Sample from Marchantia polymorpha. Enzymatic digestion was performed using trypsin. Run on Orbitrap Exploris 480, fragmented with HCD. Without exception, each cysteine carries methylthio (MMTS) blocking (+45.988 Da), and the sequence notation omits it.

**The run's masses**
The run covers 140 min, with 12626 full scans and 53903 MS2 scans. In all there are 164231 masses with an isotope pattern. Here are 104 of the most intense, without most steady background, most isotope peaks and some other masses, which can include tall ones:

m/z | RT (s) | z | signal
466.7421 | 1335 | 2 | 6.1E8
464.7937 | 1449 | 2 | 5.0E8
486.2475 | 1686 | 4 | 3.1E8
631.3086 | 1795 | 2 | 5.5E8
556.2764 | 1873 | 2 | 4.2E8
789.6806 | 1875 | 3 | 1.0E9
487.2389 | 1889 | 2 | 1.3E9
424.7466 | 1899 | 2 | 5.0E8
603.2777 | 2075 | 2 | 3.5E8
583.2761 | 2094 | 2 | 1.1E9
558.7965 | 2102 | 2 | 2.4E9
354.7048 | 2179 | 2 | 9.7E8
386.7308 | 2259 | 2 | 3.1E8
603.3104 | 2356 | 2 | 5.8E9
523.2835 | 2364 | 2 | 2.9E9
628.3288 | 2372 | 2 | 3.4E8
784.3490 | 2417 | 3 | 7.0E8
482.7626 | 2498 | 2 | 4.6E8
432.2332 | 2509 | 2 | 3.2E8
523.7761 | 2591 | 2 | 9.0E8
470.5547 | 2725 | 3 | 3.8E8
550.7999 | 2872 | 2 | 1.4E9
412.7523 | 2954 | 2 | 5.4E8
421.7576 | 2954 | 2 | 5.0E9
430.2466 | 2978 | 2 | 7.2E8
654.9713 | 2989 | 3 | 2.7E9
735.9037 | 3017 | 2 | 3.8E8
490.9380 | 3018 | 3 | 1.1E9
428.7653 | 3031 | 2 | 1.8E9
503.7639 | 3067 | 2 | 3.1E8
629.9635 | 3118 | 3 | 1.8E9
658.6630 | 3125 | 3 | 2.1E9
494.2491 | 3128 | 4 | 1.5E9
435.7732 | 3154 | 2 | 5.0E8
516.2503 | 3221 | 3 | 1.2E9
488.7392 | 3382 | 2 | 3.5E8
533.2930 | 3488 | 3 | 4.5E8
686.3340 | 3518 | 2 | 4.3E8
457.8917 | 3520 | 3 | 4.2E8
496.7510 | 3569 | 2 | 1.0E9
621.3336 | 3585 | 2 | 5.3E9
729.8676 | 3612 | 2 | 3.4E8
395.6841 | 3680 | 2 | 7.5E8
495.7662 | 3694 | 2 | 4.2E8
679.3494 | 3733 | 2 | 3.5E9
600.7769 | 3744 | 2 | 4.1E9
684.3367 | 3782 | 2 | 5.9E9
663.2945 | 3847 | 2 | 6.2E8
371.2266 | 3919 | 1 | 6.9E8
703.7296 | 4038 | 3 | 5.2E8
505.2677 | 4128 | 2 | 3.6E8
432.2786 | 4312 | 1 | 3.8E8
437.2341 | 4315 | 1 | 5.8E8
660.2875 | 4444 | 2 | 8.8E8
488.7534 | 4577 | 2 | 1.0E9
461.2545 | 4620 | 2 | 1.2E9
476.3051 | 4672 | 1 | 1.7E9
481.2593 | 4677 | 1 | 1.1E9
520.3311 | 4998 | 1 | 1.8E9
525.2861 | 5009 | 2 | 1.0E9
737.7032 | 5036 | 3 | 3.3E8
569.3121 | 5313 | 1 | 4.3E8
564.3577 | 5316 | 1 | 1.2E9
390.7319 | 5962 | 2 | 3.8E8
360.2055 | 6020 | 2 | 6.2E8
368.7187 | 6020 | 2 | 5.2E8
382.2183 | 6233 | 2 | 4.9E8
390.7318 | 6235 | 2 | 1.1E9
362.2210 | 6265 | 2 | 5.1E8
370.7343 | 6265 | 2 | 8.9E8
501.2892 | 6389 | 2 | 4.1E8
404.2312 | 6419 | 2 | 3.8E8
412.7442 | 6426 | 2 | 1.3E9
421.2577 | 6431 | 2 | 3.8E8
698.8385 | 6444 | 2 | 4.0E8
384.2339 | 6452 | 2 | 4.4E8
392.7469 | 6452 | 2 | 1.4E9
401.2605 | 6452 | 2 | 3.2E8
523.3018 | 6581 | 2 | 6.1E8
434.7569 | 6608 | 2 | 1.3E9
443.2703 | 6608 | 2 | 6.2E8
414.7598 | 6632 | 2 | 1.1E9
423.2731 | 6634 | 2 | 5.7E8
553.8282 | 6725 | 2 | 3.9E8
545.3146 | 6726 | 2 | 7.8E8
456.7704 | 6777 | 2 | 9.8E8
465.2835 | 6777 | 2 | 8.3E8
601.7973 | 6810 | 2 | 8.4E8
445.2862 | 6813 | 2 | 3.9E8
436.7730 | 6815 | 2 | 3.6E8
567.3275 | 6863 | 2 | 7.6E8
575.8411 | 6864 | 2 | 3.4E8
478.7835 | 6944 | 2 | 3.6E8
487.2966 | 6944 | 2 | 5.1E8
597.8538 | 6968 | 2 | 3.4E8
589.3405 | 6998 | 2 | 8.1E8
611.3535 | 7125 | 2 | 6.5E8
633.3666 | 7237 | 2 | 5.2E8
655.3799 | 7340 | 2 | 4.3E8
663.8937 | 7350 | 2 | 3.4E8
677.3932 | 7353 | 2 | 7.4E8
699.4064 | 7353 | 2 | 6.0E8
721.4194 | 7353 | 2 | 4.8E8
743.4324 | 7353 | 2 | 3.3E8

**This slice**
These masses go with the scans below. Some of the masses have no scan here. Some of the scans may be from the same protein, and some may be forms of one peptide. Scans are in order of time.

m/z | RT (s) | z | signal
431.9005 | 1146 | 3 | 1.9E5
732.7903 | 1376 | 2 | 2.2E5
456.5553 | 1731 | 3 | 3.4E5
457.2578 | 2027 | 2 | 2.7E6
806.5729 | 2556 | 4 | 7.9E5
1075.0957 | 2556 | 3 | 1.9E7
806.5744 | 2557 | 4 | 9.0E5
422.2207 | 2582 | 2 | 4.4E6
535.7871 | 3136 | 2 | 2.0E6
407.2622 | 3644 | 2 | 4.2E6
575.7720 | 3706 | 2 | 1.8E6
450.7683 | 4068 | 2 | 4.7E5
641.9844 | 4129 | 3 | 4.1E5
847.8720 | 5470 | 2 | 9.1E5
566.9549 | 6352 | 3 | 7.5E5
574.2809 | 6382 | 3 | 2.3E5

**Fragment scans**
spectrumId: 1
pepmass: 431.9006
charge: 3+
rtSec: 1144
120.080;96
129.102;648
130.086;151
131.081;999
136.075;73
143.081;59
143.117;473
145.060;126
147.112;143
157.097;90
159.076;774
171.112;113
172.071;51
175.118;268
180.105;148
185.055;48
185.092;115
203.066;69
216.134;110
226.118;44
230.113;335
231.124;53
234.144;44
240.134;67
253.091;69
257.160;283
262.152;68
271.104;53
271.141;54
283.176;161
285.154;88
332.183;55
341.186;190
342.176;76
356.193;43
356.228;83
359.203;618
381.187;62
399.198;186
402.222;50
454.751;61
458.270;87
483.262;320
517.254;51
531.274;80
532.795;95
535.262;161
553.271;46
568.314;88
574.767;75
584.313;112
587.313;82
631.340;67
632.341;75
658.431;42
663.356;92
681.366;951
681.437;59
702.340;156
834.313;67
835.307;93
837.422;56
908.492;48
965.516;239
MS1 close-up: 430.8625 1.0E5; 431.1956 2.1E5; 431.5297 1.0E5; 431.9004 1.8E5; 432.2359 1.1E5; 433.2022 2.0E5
Fragment annotation: 147.112 y1 | 399.198 y3 | 584.313 y5 | 681.366 y6 | 341.186 y6++ | 908.492 y9 | 454.751 y9++ | 965.516 y10 | 483.262 y10++ | 532.795 y11++ | 568.314 y12++ | 159.076 b2 | 230.113 b3 | 129.102 y1-H2O | 130.086 y1-NH3 | 381.187 y3-H2O | 663.356 y6-H2O | 332.183 y6-H2O++ | 131.081 a2 | 143.081 int AA | 143.117 int AV-CO | 157.097 int VG | 171.112 int AV | 172.071 int GGG | 253.091 int HD | 271.141 int VGGG | 283.176 int PGK | 285.154 int AVGG | 535.262 int PGKHD
First choice: SAAVGGGLPGKHDK
Estimated confidence: 99%
Could also be: none in contention
Likely co-fragmented peptide: GSDDSKDEVPSR (3+), giving 145.060 b2 | 175.118 y1 | 262.152 y2 | 359.203 y3 | 458.270 y4 | 587.313 y5 | 702.340 y6 | 834.313 b8

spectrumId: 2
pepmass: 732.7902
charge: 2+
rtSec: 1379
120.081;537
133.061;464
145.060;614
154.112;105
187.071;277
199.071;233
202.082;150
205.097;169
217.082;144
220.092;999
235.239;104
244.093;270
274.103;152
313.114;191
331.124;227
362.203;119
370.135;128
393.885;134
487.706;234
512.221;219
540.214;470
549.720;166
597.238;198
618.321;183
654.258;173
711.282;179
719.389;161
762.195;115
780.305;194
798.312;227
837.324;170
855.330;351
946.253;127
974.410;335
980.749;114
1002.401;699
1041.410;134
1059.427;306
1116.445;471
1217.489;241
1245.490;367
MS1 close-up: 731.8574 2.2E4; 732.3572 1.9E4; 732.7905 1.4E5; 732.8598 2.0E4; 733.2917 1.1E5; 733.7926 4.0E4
Fragment annotation: 133.061 y2 | 220.092 y3 | 202.082 b3 | 540.214 b7 | 597.238 b8 | 654.258 b9 | 711.282 b10 | 798.312 b11 | 855.330 b12 | 1002.401 b13 | 1059.427 b14 | 1116.445 b15 | 1245.490 b16 | 331.124 y4-H2O | 780.305 b11-H2O | 837.324 b12-H2O | 1041.410 b14-H2O | 549.720 b15-H2O++ | 512.221 a7 | 974.410 a13 | 1217.489 a16 | 145.060 int GS | 187.071 int GE | 199.071 int ES-H2O | 205.097 int GF | 217.082 int ES | 244.093 int GGE | 274.103 int GES | 120.081 imm(F)
First choice: GGSGGSHGGGSGFGGESGG
Estimated confidence: 99%
Could also be: none in contention

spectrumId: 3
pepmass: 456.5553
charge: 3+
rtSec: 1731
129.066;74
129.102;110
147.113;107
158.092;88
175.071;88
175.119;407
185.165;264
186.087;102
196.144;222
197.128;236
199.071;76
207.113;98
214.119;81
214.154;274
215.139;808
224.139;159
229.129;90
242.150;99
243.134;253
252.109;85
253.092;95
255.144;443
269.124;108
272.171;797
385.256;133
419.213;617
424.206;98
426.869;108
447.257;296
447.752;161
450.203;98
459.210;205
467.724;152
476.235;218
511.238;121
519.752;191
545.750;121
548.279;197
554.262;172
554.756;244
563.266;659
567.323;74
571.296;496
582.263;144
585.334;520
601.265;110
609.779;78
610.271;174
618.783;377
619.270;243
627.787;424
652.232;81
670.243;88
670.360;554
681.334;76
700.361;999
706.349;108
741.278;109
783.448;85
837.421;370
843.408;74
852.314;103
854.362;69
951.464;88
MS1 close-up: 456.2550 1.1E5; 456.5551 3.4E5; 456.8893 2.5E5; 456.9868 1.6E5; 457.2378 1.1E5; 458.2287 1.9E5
Fragment annotation: 175.119 y1 | 272.171 y2 | 385.256 y3 | 585.334 y5 | 700.361 y6 | 837.421 y7 | 419.213 y7++ | 951.464 y8 | 476.235 y8++ | 519.752 y9++ | 563.266 y10++ | 627.787 y11++ | 243.134 b2 | 158.092 y1-NH3 | 255.144 y2-NH3 | 567.323 y5-H2O | 467.724 y8-NH3++ | 511.238 y9-NH3++ | 554.262 y10-H2O++ | 554.756 y10-NH3++ | 618.783 y11-H2O++ | 619.270 y11-NH3++ | 215.139 a2 | 175.071 int SS | 252.109 int NH | 253.092 int HD
First choice: IESSNHDEAIPR
Estimated confidence: 99%
Could also be: none in contention

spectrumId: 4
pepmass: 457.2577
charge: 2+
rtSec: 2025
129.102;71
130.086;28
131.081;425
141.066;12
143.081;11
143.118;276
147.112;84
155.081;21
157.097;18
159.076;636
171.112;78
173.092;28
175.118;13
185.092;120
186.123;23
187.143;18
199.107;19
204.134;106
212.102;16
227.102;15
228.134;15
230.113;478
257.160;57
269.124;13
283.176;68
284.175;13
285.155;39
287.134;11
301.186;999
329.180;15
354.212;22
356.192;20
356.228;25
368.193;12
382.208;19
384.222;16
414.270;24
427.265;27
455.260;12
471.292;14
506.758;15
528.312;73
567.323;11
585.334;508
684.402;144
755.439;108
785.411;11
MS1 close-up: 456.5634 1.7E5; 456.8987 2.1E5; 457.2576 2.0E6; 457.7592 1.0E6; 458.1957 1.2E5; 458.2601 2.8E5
Against scan 1, this peptide measures about 380.18 Da lighter. Recurring here: that scan's b2, b3 and y1. Shifted by that mass: that scan's y5 to 204.134 (y2 here), y6 to 301.186 (y3 here), y9 to 528.312 (y6 here), y10 to 585.334 (y7 here).
Fragment annotation: 147.112 y1 | 204.134 y2 | 301.186 y3 | 414.270 y4 | 471.292 y5 | 528.312 y6 | 585.334 y7 | 684.402 y8 | 755.439 y9 | 159.076 b2 | 230.113 b3 | 329.180 b4 | 129.102 y1-H2O | 130.086 y1-NH3 | 186.123 y2-H2O | 283.176 y3-H2O | 141.066 b2-H2O | 212.102 b3-H2O | 368.193 b5-H2O | 131.081 a2 | 143.081 int AA | 143.118 int AV-CO | 155.081 int PG | 157.097 int VG | 171.112 int AV | 228.134 int AVG | 285.155 int AVGG
First choice: SAAVGGGLPGK
Estimated confidence: 99%
Could also be: none in contention

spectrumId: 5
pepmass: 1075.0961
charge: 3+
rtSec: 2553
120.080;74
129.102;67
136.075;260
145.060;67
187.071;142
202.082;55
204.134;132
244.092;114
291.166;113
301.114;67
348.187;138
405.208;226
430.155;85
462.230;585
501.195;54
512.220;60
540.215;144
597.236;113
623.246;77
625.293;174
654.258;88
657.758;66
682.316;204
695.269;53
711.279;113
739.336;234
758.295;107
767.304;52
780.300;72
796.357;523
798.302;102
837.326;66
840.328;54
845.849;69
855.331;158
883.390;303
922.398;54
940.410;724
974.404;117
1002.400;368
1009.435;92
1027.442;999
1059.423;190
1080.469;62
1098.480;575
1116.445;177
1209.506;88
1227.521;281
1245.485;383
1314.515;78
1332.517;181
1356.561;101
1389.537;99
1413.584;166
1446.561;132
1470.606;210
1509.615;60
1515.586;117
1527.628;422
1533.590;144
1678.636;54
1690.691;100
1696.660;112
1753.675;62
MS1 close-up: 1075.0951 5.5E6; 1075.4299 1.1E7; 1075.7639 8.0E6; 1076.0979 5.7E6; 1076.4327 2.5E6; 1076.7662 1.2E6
Relative to scan 2, the neutral mass is about 1758.70 Da heavier. Shared peaks include scan 2's b8, b9, b10, b12, b13, b14, b15 and b16.
Fragment annotation: 204.134 y2 | 291.166 y3 | 348.187 y4 | 405.208 y5 | 462.230 y6 | 625.293 y7 | 682.316 y8 | 739.336 y9 | 796.357 y10 | 883.390 y11 | 940.410 y12 | 1027.442 y13 | 1098.480 y14 | 1227.521 y15 | 1356.561 y16 | 1413.584 y17 | 1470.606 y18 | 1527.628 y19 | 1690.691 y20 | 845.849 y20++ | 202.082 b3 | 540.215 b7 | 597.236 b8 | 654.258 b9 | 711.279 b10 | 855.331 b12 | 1002.400 b13 | 1059.423 b14 | 1116.445 b15 | 1245.485 b16 | 623.246 b16++ | 1332.517 b17 | 1389.537 b18 | 695.269 b18++ | 1446.561 b19 | 1533.590 b20 | 767.304 b20++ | 1696.660 b21 | 1753.675 b22 | 129.102 y1-H2O | 922.398 y12-H2O | 1009.435 y13-H2O | 1080.469 y14-H2O | 1209.506 y15-H2O | 1509.615 y19-H2O | 780.300 b11-H2O | 837.326 b12-H2O | 1314.515 b17-H2O | 657.758 b17-H2O++ | 1515.586 b20-H2O | 758.295 b20-H2O++ | 1678.636 b21-H2O | 512.220 a7 | 974.404 a13 | 145.060 int GS | 187.071 int GE | 244.092 int GGE | 301.114 int GGGE | 120.080 imm(F) | 136.075 imm(Y)
First choice: GGSGGSHGGGSGFGGESGGSYGGGEEASGSGGGYGGGSGK
Estimated confidence: 99%
Could also be: none in contention

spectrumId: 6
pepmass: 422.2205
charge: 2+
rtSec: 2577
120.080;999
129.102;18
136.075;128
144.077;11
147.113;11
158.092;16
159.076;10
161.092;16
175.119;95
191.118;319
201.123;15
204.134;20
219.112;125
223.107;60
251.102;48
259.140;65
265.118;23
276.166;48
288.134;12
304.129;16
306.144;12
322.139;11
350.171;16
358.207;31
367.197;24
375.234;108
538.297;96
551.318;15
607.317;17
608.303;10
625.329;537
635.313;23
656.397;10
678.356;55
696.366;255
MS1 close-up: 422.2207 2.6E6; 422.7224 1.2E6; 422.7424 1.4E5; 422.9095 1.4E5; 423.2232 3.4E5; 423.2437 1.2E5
Fragment annotation: 175.119 y1 | 276.166 y2 | 375.234 y3 | 538.297 y4 | 625.329 y5 | 696.366 y6 | 219.112 b2 | 306.144 b3 | 158.092 y1-NH3 | 259.140 y2-NH3 | 358.207 y3-NH3 | 607.317 y5-H2O | 608.303 y5-NH3 | 678.356 y6-H2O | 288.134 b3-H2O | 191.118 a2 | 159.076 int AS | 201.123 int VT | 223.107 int SY-CO | 251.102 int SY | 304.129 int ASY-H2O | 322.139 int ASY | 350.171 int SYV | 120.080 imm(F) | 136.075 imm(Y)
First choice: FASYVTR
Estimated confidence: 98%
Could also be: none in contention

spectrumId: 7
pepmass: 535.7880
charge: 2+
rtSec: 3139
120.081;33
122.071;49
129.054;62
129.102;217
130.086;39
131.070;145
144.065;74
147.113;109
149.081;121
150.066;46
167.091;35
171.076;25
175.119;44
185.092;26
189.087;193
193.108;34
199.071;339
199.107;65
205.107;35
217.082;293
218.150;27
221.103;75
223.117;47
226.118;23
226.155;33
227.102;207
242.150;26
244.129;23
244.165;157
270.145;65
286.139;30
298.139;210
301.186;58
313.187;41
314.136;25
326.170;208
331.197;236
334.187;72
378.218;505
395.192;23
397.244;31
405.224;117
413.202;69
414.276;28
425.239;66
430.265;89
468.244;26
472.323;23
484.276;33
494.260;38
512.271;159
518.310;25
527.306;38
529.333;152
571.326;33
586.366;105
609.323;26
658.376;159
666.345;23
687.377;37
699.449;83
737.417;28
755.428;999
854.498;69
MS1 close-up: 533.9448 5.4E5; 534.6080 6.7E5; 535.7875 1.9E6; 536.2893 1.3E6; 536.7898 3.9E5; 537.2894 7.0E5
Fragment annotation: 147.113 y1 | 244.165 y2 | 331.197 y3 | 430.265 y4 | 529.333 y5 | 658.376 y6 | 755.428 y7 | 378.218 y7++ | 854.498 y8 | 217.082 b2 | 413.202 b4 | 129.102 y1-H2O | 130.086 y1-NH3 | 226.155 y2-H2O | 313.187 y3-H2O | 737.417 y7-H2O | 199.071 b2-H2O | 298.139 b3-H2O | 395.192 b4-H2O | 189.087 a2 | 185.092 int SP | 199.107 int PE-CO | 227.102 int PE | 326.170 int VPE | 425.239 int VPEV | 512.271 int PEVVS | 609.323 int PEVVSP
First choice: DTVPEVVSPK
Estimated confidence: 99%
Could also be: none in contention

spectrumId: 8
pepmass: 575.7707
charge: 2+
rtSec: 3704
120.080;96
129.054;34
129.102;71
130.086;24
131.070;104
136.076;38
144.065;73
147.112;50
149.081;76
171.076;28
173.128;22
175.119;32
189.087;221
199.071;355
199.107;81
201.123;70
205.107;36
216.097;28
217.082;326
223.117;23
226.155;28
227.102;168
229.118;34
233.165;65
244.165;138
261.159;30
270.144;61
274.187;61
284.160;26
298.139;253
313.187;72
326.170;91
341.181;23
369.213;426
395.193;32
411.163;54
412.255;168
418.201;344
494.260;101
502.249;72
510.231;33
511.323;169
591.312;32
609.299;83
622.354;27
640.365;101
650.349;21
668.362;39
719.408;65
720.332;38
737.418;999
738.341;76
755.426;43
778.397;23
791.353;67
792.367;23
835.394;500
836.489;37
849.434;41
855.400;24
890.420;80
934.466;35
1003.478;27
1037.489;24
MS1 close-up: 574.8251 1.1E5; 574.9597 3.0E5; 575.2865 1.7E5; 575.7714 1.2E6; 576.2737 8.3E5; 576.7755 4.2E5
Against scan 7, the neutral mass is about 79.97 Da heavier. The peaks in common include that scan's b2, y1 and y2. Moved by the same mass: that scan's y3 to 411.163, y4 to 510.231, y5 to 609.299, y6 to 738.341, y7 to 835.394.
Fragment annotation: 147.112 y1 | 244.165 y2 | 411.163 y3 | 510.231 y4 | 609.299 y5 | 738.341 y6 | 835.394 y7 | 418.201 y7++ | 934.466 y8 | 217.082 b2 | 129.102 y1-H2O | 130.086 y1-NH3 | 226.155 y2-H2O | 313.187 y3-H3PO4 | 412.255 y4-H3PO4 | 511.323 y5-H3PO4 | 640.365 y6-H3PO4 | 720.332 y6-H2O | 737.418 y7-H3PO4 | 369.213 y7-H3PO4++ | 836.489 y8-H3PO4 | 199.071 b2-H2O | 298.139 b3-H2O | 395.193 b4-H2O | 189.087 a2 | 173.128 int TV-CO | 199.107 int PE-CO | 201.123 int TV | 227.102 int PE | 229.118 int EV | 326.170 int VPE
First choice: DTVPEVVS(+79.97)PK
Estimated confidence: 99%
Could also be: none in contention

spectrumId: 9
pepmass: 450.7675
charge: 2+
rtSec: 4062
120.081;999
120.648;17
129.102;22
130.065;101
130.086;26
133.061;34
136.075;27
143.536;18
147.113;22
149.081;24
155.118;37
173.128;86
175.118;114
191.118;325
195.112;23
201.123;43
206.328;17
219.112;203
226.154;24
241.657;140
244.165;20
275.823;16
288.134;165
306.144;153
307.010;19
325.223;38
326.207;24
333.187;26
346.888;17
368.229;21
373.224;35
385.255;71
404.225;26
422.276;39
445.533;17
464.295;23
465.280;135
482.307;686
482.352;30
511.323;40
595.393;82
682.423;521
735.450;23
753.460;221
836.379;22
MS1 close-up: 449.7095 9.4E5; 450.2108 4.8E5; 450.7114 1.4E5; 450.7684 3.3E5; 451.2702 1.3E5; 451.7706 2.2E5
Fragment annotation: 175.118 y1 | 385.255 y3 | 482.307 y4 | 241.657 y4++ | 595.393 y5 | 682.423 y6 | 753.460 y7 | 219.112 b2 | 306.144 b3 | 368.229 y3-NH3 | 464.295 y4-H2O | 465.280 y4-NH3 | 735.450 y7-H2O | 288.134 b3-H2O | 191.118 a2 | 173.128 int SL-CO | 195.112 int PP | 201.123 int SL | 120.081 imm(F)
First choice: FASLPPIR
Estimated confidence: 95%
Could also be: none in contention

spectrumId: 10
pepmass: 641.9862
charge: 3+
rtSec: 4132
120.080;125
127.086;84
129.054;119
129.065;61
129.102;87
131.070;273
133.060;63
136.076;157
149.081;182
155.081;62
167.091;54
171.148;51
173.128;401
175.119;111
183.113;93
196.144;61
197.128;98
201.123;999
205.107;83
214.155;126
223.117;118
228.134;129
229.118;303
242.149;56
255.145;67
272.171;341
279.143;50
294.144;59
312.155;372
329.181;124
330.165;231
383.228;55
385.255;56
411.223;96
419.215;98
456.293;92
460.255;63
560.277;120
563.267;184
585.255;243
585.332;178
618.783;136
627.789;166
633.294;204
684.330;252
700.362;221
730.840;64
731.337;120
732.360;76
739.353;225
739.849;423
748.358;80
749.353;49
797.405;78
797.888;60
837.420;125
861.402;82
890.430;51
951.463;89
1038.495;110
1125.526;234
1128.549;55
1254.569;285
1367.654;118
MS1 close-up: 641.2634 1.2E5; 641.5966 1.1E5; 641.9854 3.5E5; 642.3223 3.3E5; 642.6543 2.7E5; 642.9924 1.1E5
Compared with scan 3, the neutral mass is about 556.29 Da heavier. Shared peaks include that scan's y3, y5, y6, y7, y7++, y8, y10++ and y11++. Moved by the same mass, divided by the ion's charge: that scan's y9++ to 797.888 (y14++ here).
Fragment annotation: 175.119 y1 | 272.171 y2 | 385.255 y3 | 456.293 y4 | 585.332 y5 | 700.362 y6 | 837.420 y7 | 419.215 y7++ | 951.463 y8 | 1038.495 y9 | 1125.526 y10 | 563.267 y10++ | 1254.569 y11 | 627.789 y11++ | 1367.654 y12 | 684.330 y12++ | 748.358 y13++ | 797.888 y14++ | 229.118 b2 | 330.165 b3 | 255.145 y2-NH3 | 618.783 y11-H2O++ | 739.353 y13-H2O++ | 739.849 y13-NH3++ | 312.155 b3-H2O | 411.223 b4-H2O | 201.123 a2 | 214.155 int QI-CO | 228.134 int VQ | 242.149 int QI | 329.181 int TVQ
First choice: DLTVQIESSNHDEAIPR
Estimated confidence: 99%
Could also be: none in contention

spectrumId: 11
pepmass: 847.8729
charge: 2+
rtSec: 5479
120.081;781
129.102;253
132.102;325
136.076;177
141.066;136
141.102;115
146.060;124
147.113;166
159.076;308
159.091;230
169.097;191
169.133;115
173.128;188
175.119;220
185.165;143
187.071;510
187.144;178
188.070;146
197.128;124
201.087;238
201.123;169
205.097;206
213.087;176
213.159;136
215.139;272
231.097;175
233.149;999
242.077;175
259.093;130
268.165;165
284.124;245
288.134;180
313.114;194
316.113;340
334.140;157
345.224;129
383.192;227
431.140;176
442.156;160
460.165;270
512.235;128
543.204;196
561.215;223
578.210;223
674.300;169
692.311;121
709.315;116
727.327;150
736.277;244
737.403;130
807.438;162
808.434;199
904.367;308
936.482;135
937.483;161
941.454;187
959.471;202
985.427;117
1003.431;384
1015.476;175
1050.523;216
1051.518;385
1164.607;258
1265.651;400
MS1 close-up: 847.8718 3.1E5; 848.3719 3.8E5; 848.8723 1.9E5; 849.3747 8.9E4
Fragment annotation: 132.102 y1 | 233.149 y2 | 692.311 y7 | 959.471 y10 | 159.076 b2 | 736.277 b7 | 904.367 b9 | 1003.431 b10 | 215.139 y2-H2O | 674.300 y7-H2O | 941.454 y10-H2O | 141.066 b2-H2O | 288.134 b3-H2O | 985.427 b10-H2O | 268.165 int PAV | 284.124 int DPA | 316.113 int GEE | 334.140 int FGE | 383.192 int DPAV | 431.140 int GEED | 120.081 imm(F)
First choice: ASFGEEDPAVN(+0.98)GSAETL
Estimated confidence: 80%
Could also be: none of these (20%)

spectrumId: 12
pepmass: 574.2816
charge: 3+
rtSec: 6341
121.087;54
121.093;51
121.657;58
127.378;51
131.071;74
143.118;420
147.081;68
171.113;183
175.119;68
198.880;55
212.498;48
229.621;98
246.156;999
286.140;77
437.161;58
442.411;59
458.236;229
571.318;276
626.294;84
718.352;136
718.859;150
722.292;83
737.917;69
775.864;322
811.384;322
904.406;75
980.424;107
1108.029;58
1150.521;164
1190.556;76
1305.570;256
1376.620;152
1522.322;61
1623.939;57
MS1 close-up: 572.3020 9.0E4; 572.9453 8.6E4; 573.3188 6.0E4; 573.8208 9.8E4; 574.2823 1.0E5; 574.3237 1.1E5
Fragment annotation: 175.119 y1 | 246.156 y2 | 458.236 y4 | 229.621 y4++ | 571.318 y5 | 626.294 y11++ | 718.352 y13++ | 775.864 y14++ | 811.384 y15++ | 171.113 b2 | 286.140 b3 | 722.292 b7 | 1150.521 b11 | 904.406 b9-H2O | 143.118 a2 | 437.161 int DALD(+21.98) | 718.859 y13++ isotope
First choice: VADALDDLSLDIPDAR + a sodium ion in place of a proton (+21.982 Da) (site open)
Estimated confidence: 90%
Could also be: none in contention

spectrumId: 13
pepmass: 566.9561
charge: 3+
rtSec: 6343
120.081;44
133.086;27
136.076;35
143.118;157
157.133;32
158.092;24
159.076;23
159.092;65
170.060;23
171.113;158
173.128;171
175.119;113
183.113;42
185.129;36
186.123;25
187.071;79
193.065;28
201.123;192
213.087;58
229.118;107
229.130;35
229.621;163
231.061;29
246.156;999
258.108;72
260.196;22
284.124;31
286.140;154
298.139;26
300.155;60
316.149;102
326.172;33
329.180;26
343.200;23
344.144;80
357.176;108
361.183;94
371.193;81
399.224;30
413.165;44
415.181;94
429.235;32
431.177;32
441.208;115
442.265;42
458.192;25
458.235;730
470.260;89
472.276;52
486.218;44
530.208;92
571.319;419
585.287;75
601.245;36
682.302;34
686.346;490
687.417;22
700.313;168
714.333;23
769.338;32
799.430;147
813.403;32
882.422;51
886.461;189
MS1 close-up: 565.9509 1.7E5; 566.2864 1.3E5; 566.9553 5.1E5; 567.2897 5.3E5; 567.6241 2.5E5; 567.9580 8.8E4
Relative to scan 12, the neutral mass is about 21.98 Da lighter. Shared peaks include scan 12's b2, b3, y1, y2, y4, y4++ and y5. Moved by the same mass: scan 12's b7 to 700.313.
Fragment annotation: 175.119 y1 | 246.156 y2 | 361.183 y3 | 458.235 y4 | 229.621 y4++ | 571.319 y5 | 686.346 y6 | 799.430 y7 | 886.461 y8 | 171.113 b2 | 286.140 b3 | 357.176 b4 | 470.260 b5 | 585.287 b6 | 700.313 b7 | 813.403 b8 | 158.092 y1-NH3 | 229.130 y2-NH3 | 441.208 y4-NH3 | 682.302 b7-H2O | 882.422 b9-H2O | 143.118 a2 | 329.180 a4 | 442.265 a5 | 157.133 int AL-CO | 159.076 int AD-CO | 173.128 int LS-CO | 183.113 int LS-H2O | 185.129 int AL | 187.071 int AD | 201.123 int LS | 213.087 int PD | 229.118 int LD | 231.061 int DD | 258.108 int ADA | 284.124 int PDA | 298.139 int DLS-H2O | 300.155 int DAL | 316.149 int DLS | 326.172 int DIP | 344.144 int LDD | 371.193 int ADAL | 415.181 int DALD | 429.235 int DLSL | 431.177 int DDLS
First choice: VADALDDLSLDIPDAR
Estimated confidence: 99%
Could also be: none in contention

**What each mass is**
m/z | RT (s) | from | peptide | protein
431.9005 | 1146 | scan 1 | SAAVGGGLPGKHDK | MI domain-containing protein (A0A176VVE9)
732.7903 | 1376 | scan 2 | GGSGGSHGGGSGFGGESGG | KRT9 of Homo sapiens (or a close relative), a contaminant
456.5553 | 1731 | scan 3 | IESSNHDEAIPR | Cation efflux protein transmembrane domain-containing protein (A0A176VZW9)
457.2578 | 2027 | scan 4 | SAAVGGGLPGK | MI domain-containing protein (A0A176VVE9)
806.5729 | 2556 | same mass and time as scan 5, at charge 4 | GGSGGSHGGGSGFGGESGGSYGGGEEASGSGGGYGGGSGK | KRT9 of Homo sapiens (or a close relative), a contaminant
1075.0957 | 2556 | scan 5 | GGSGGSHGGGSGFGGESGGSYGGGEEASGSGGGYGGGSGK | KRT9 of Homo sapiens (or a close relative), a contaminant
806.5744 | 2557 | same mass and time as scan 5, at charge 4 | GGSGGSHGGGSGFGGESGGSYGGGEEASGSGGGYGGGSGK | KRT9 of Homo sapiens (or a close relative), a contaminant
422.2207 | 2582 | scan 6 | FASYVTR | MI domain-containing protein (A0A176VVE9)
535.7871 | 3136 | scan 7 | DTVPEVVSPK | MI domain-containing protein (A0A176VVE9)
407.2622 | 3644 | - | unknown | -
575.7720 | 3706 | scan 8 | DTVPEVVS(+79.97)PK | MI domain-containing protein (A0A176VVE9)
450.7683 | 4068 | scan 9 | FASLPPIR | Cation efflux protein transmembrane domain-containing protein (A0A176VZW9)
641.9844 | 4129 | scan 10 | DLTVQIESSNHDEAIPR | Cation efflux protein transmembrane domain-containing protein (A0A176VZW9)
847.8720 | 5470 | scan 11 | ASFGEEDPAVN(+0.98)GSAETL (uncertain) | MI domain-containing protein (A0A176VVE9), if the peptide is right
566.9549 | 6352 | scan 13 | VADALDDLSLDIPDAR | MI domain-containing protein (A0A176VVE9)
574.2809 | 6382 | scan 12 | VADALDDLSLDIPDAR with a sodium ion in place of a proton (+21.982 Da); the site is not settled | MI domain-containing protein (A0A176VVE9)

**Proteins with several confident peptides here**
- Scans 1, 4, 6, 7, 8, 12 and 13: 5 peptides of MI domain-containing protein (AXG93_4343s1630, A0A176VVE9). These scans cover residues 24-33, 47-60, 662-677 and 680-686 of its 711 residues. Scan 11 may belong here too.
- Scans 2 and 5: 2 peptides of Keratin, type I cytoskeletal 9 (KRT9, P35527, Homo sapiens), a common contaminant. These scans cover residues 580-619 of its 623 residues.
- Scans 3, 9 and 10: 3 peptides of Cation efflux protein transmembrane domain-containing protein (AXG93_4324s1050, A0A176VZW9). These scans cover residues 244-251 and 672-688 of its 689 residues.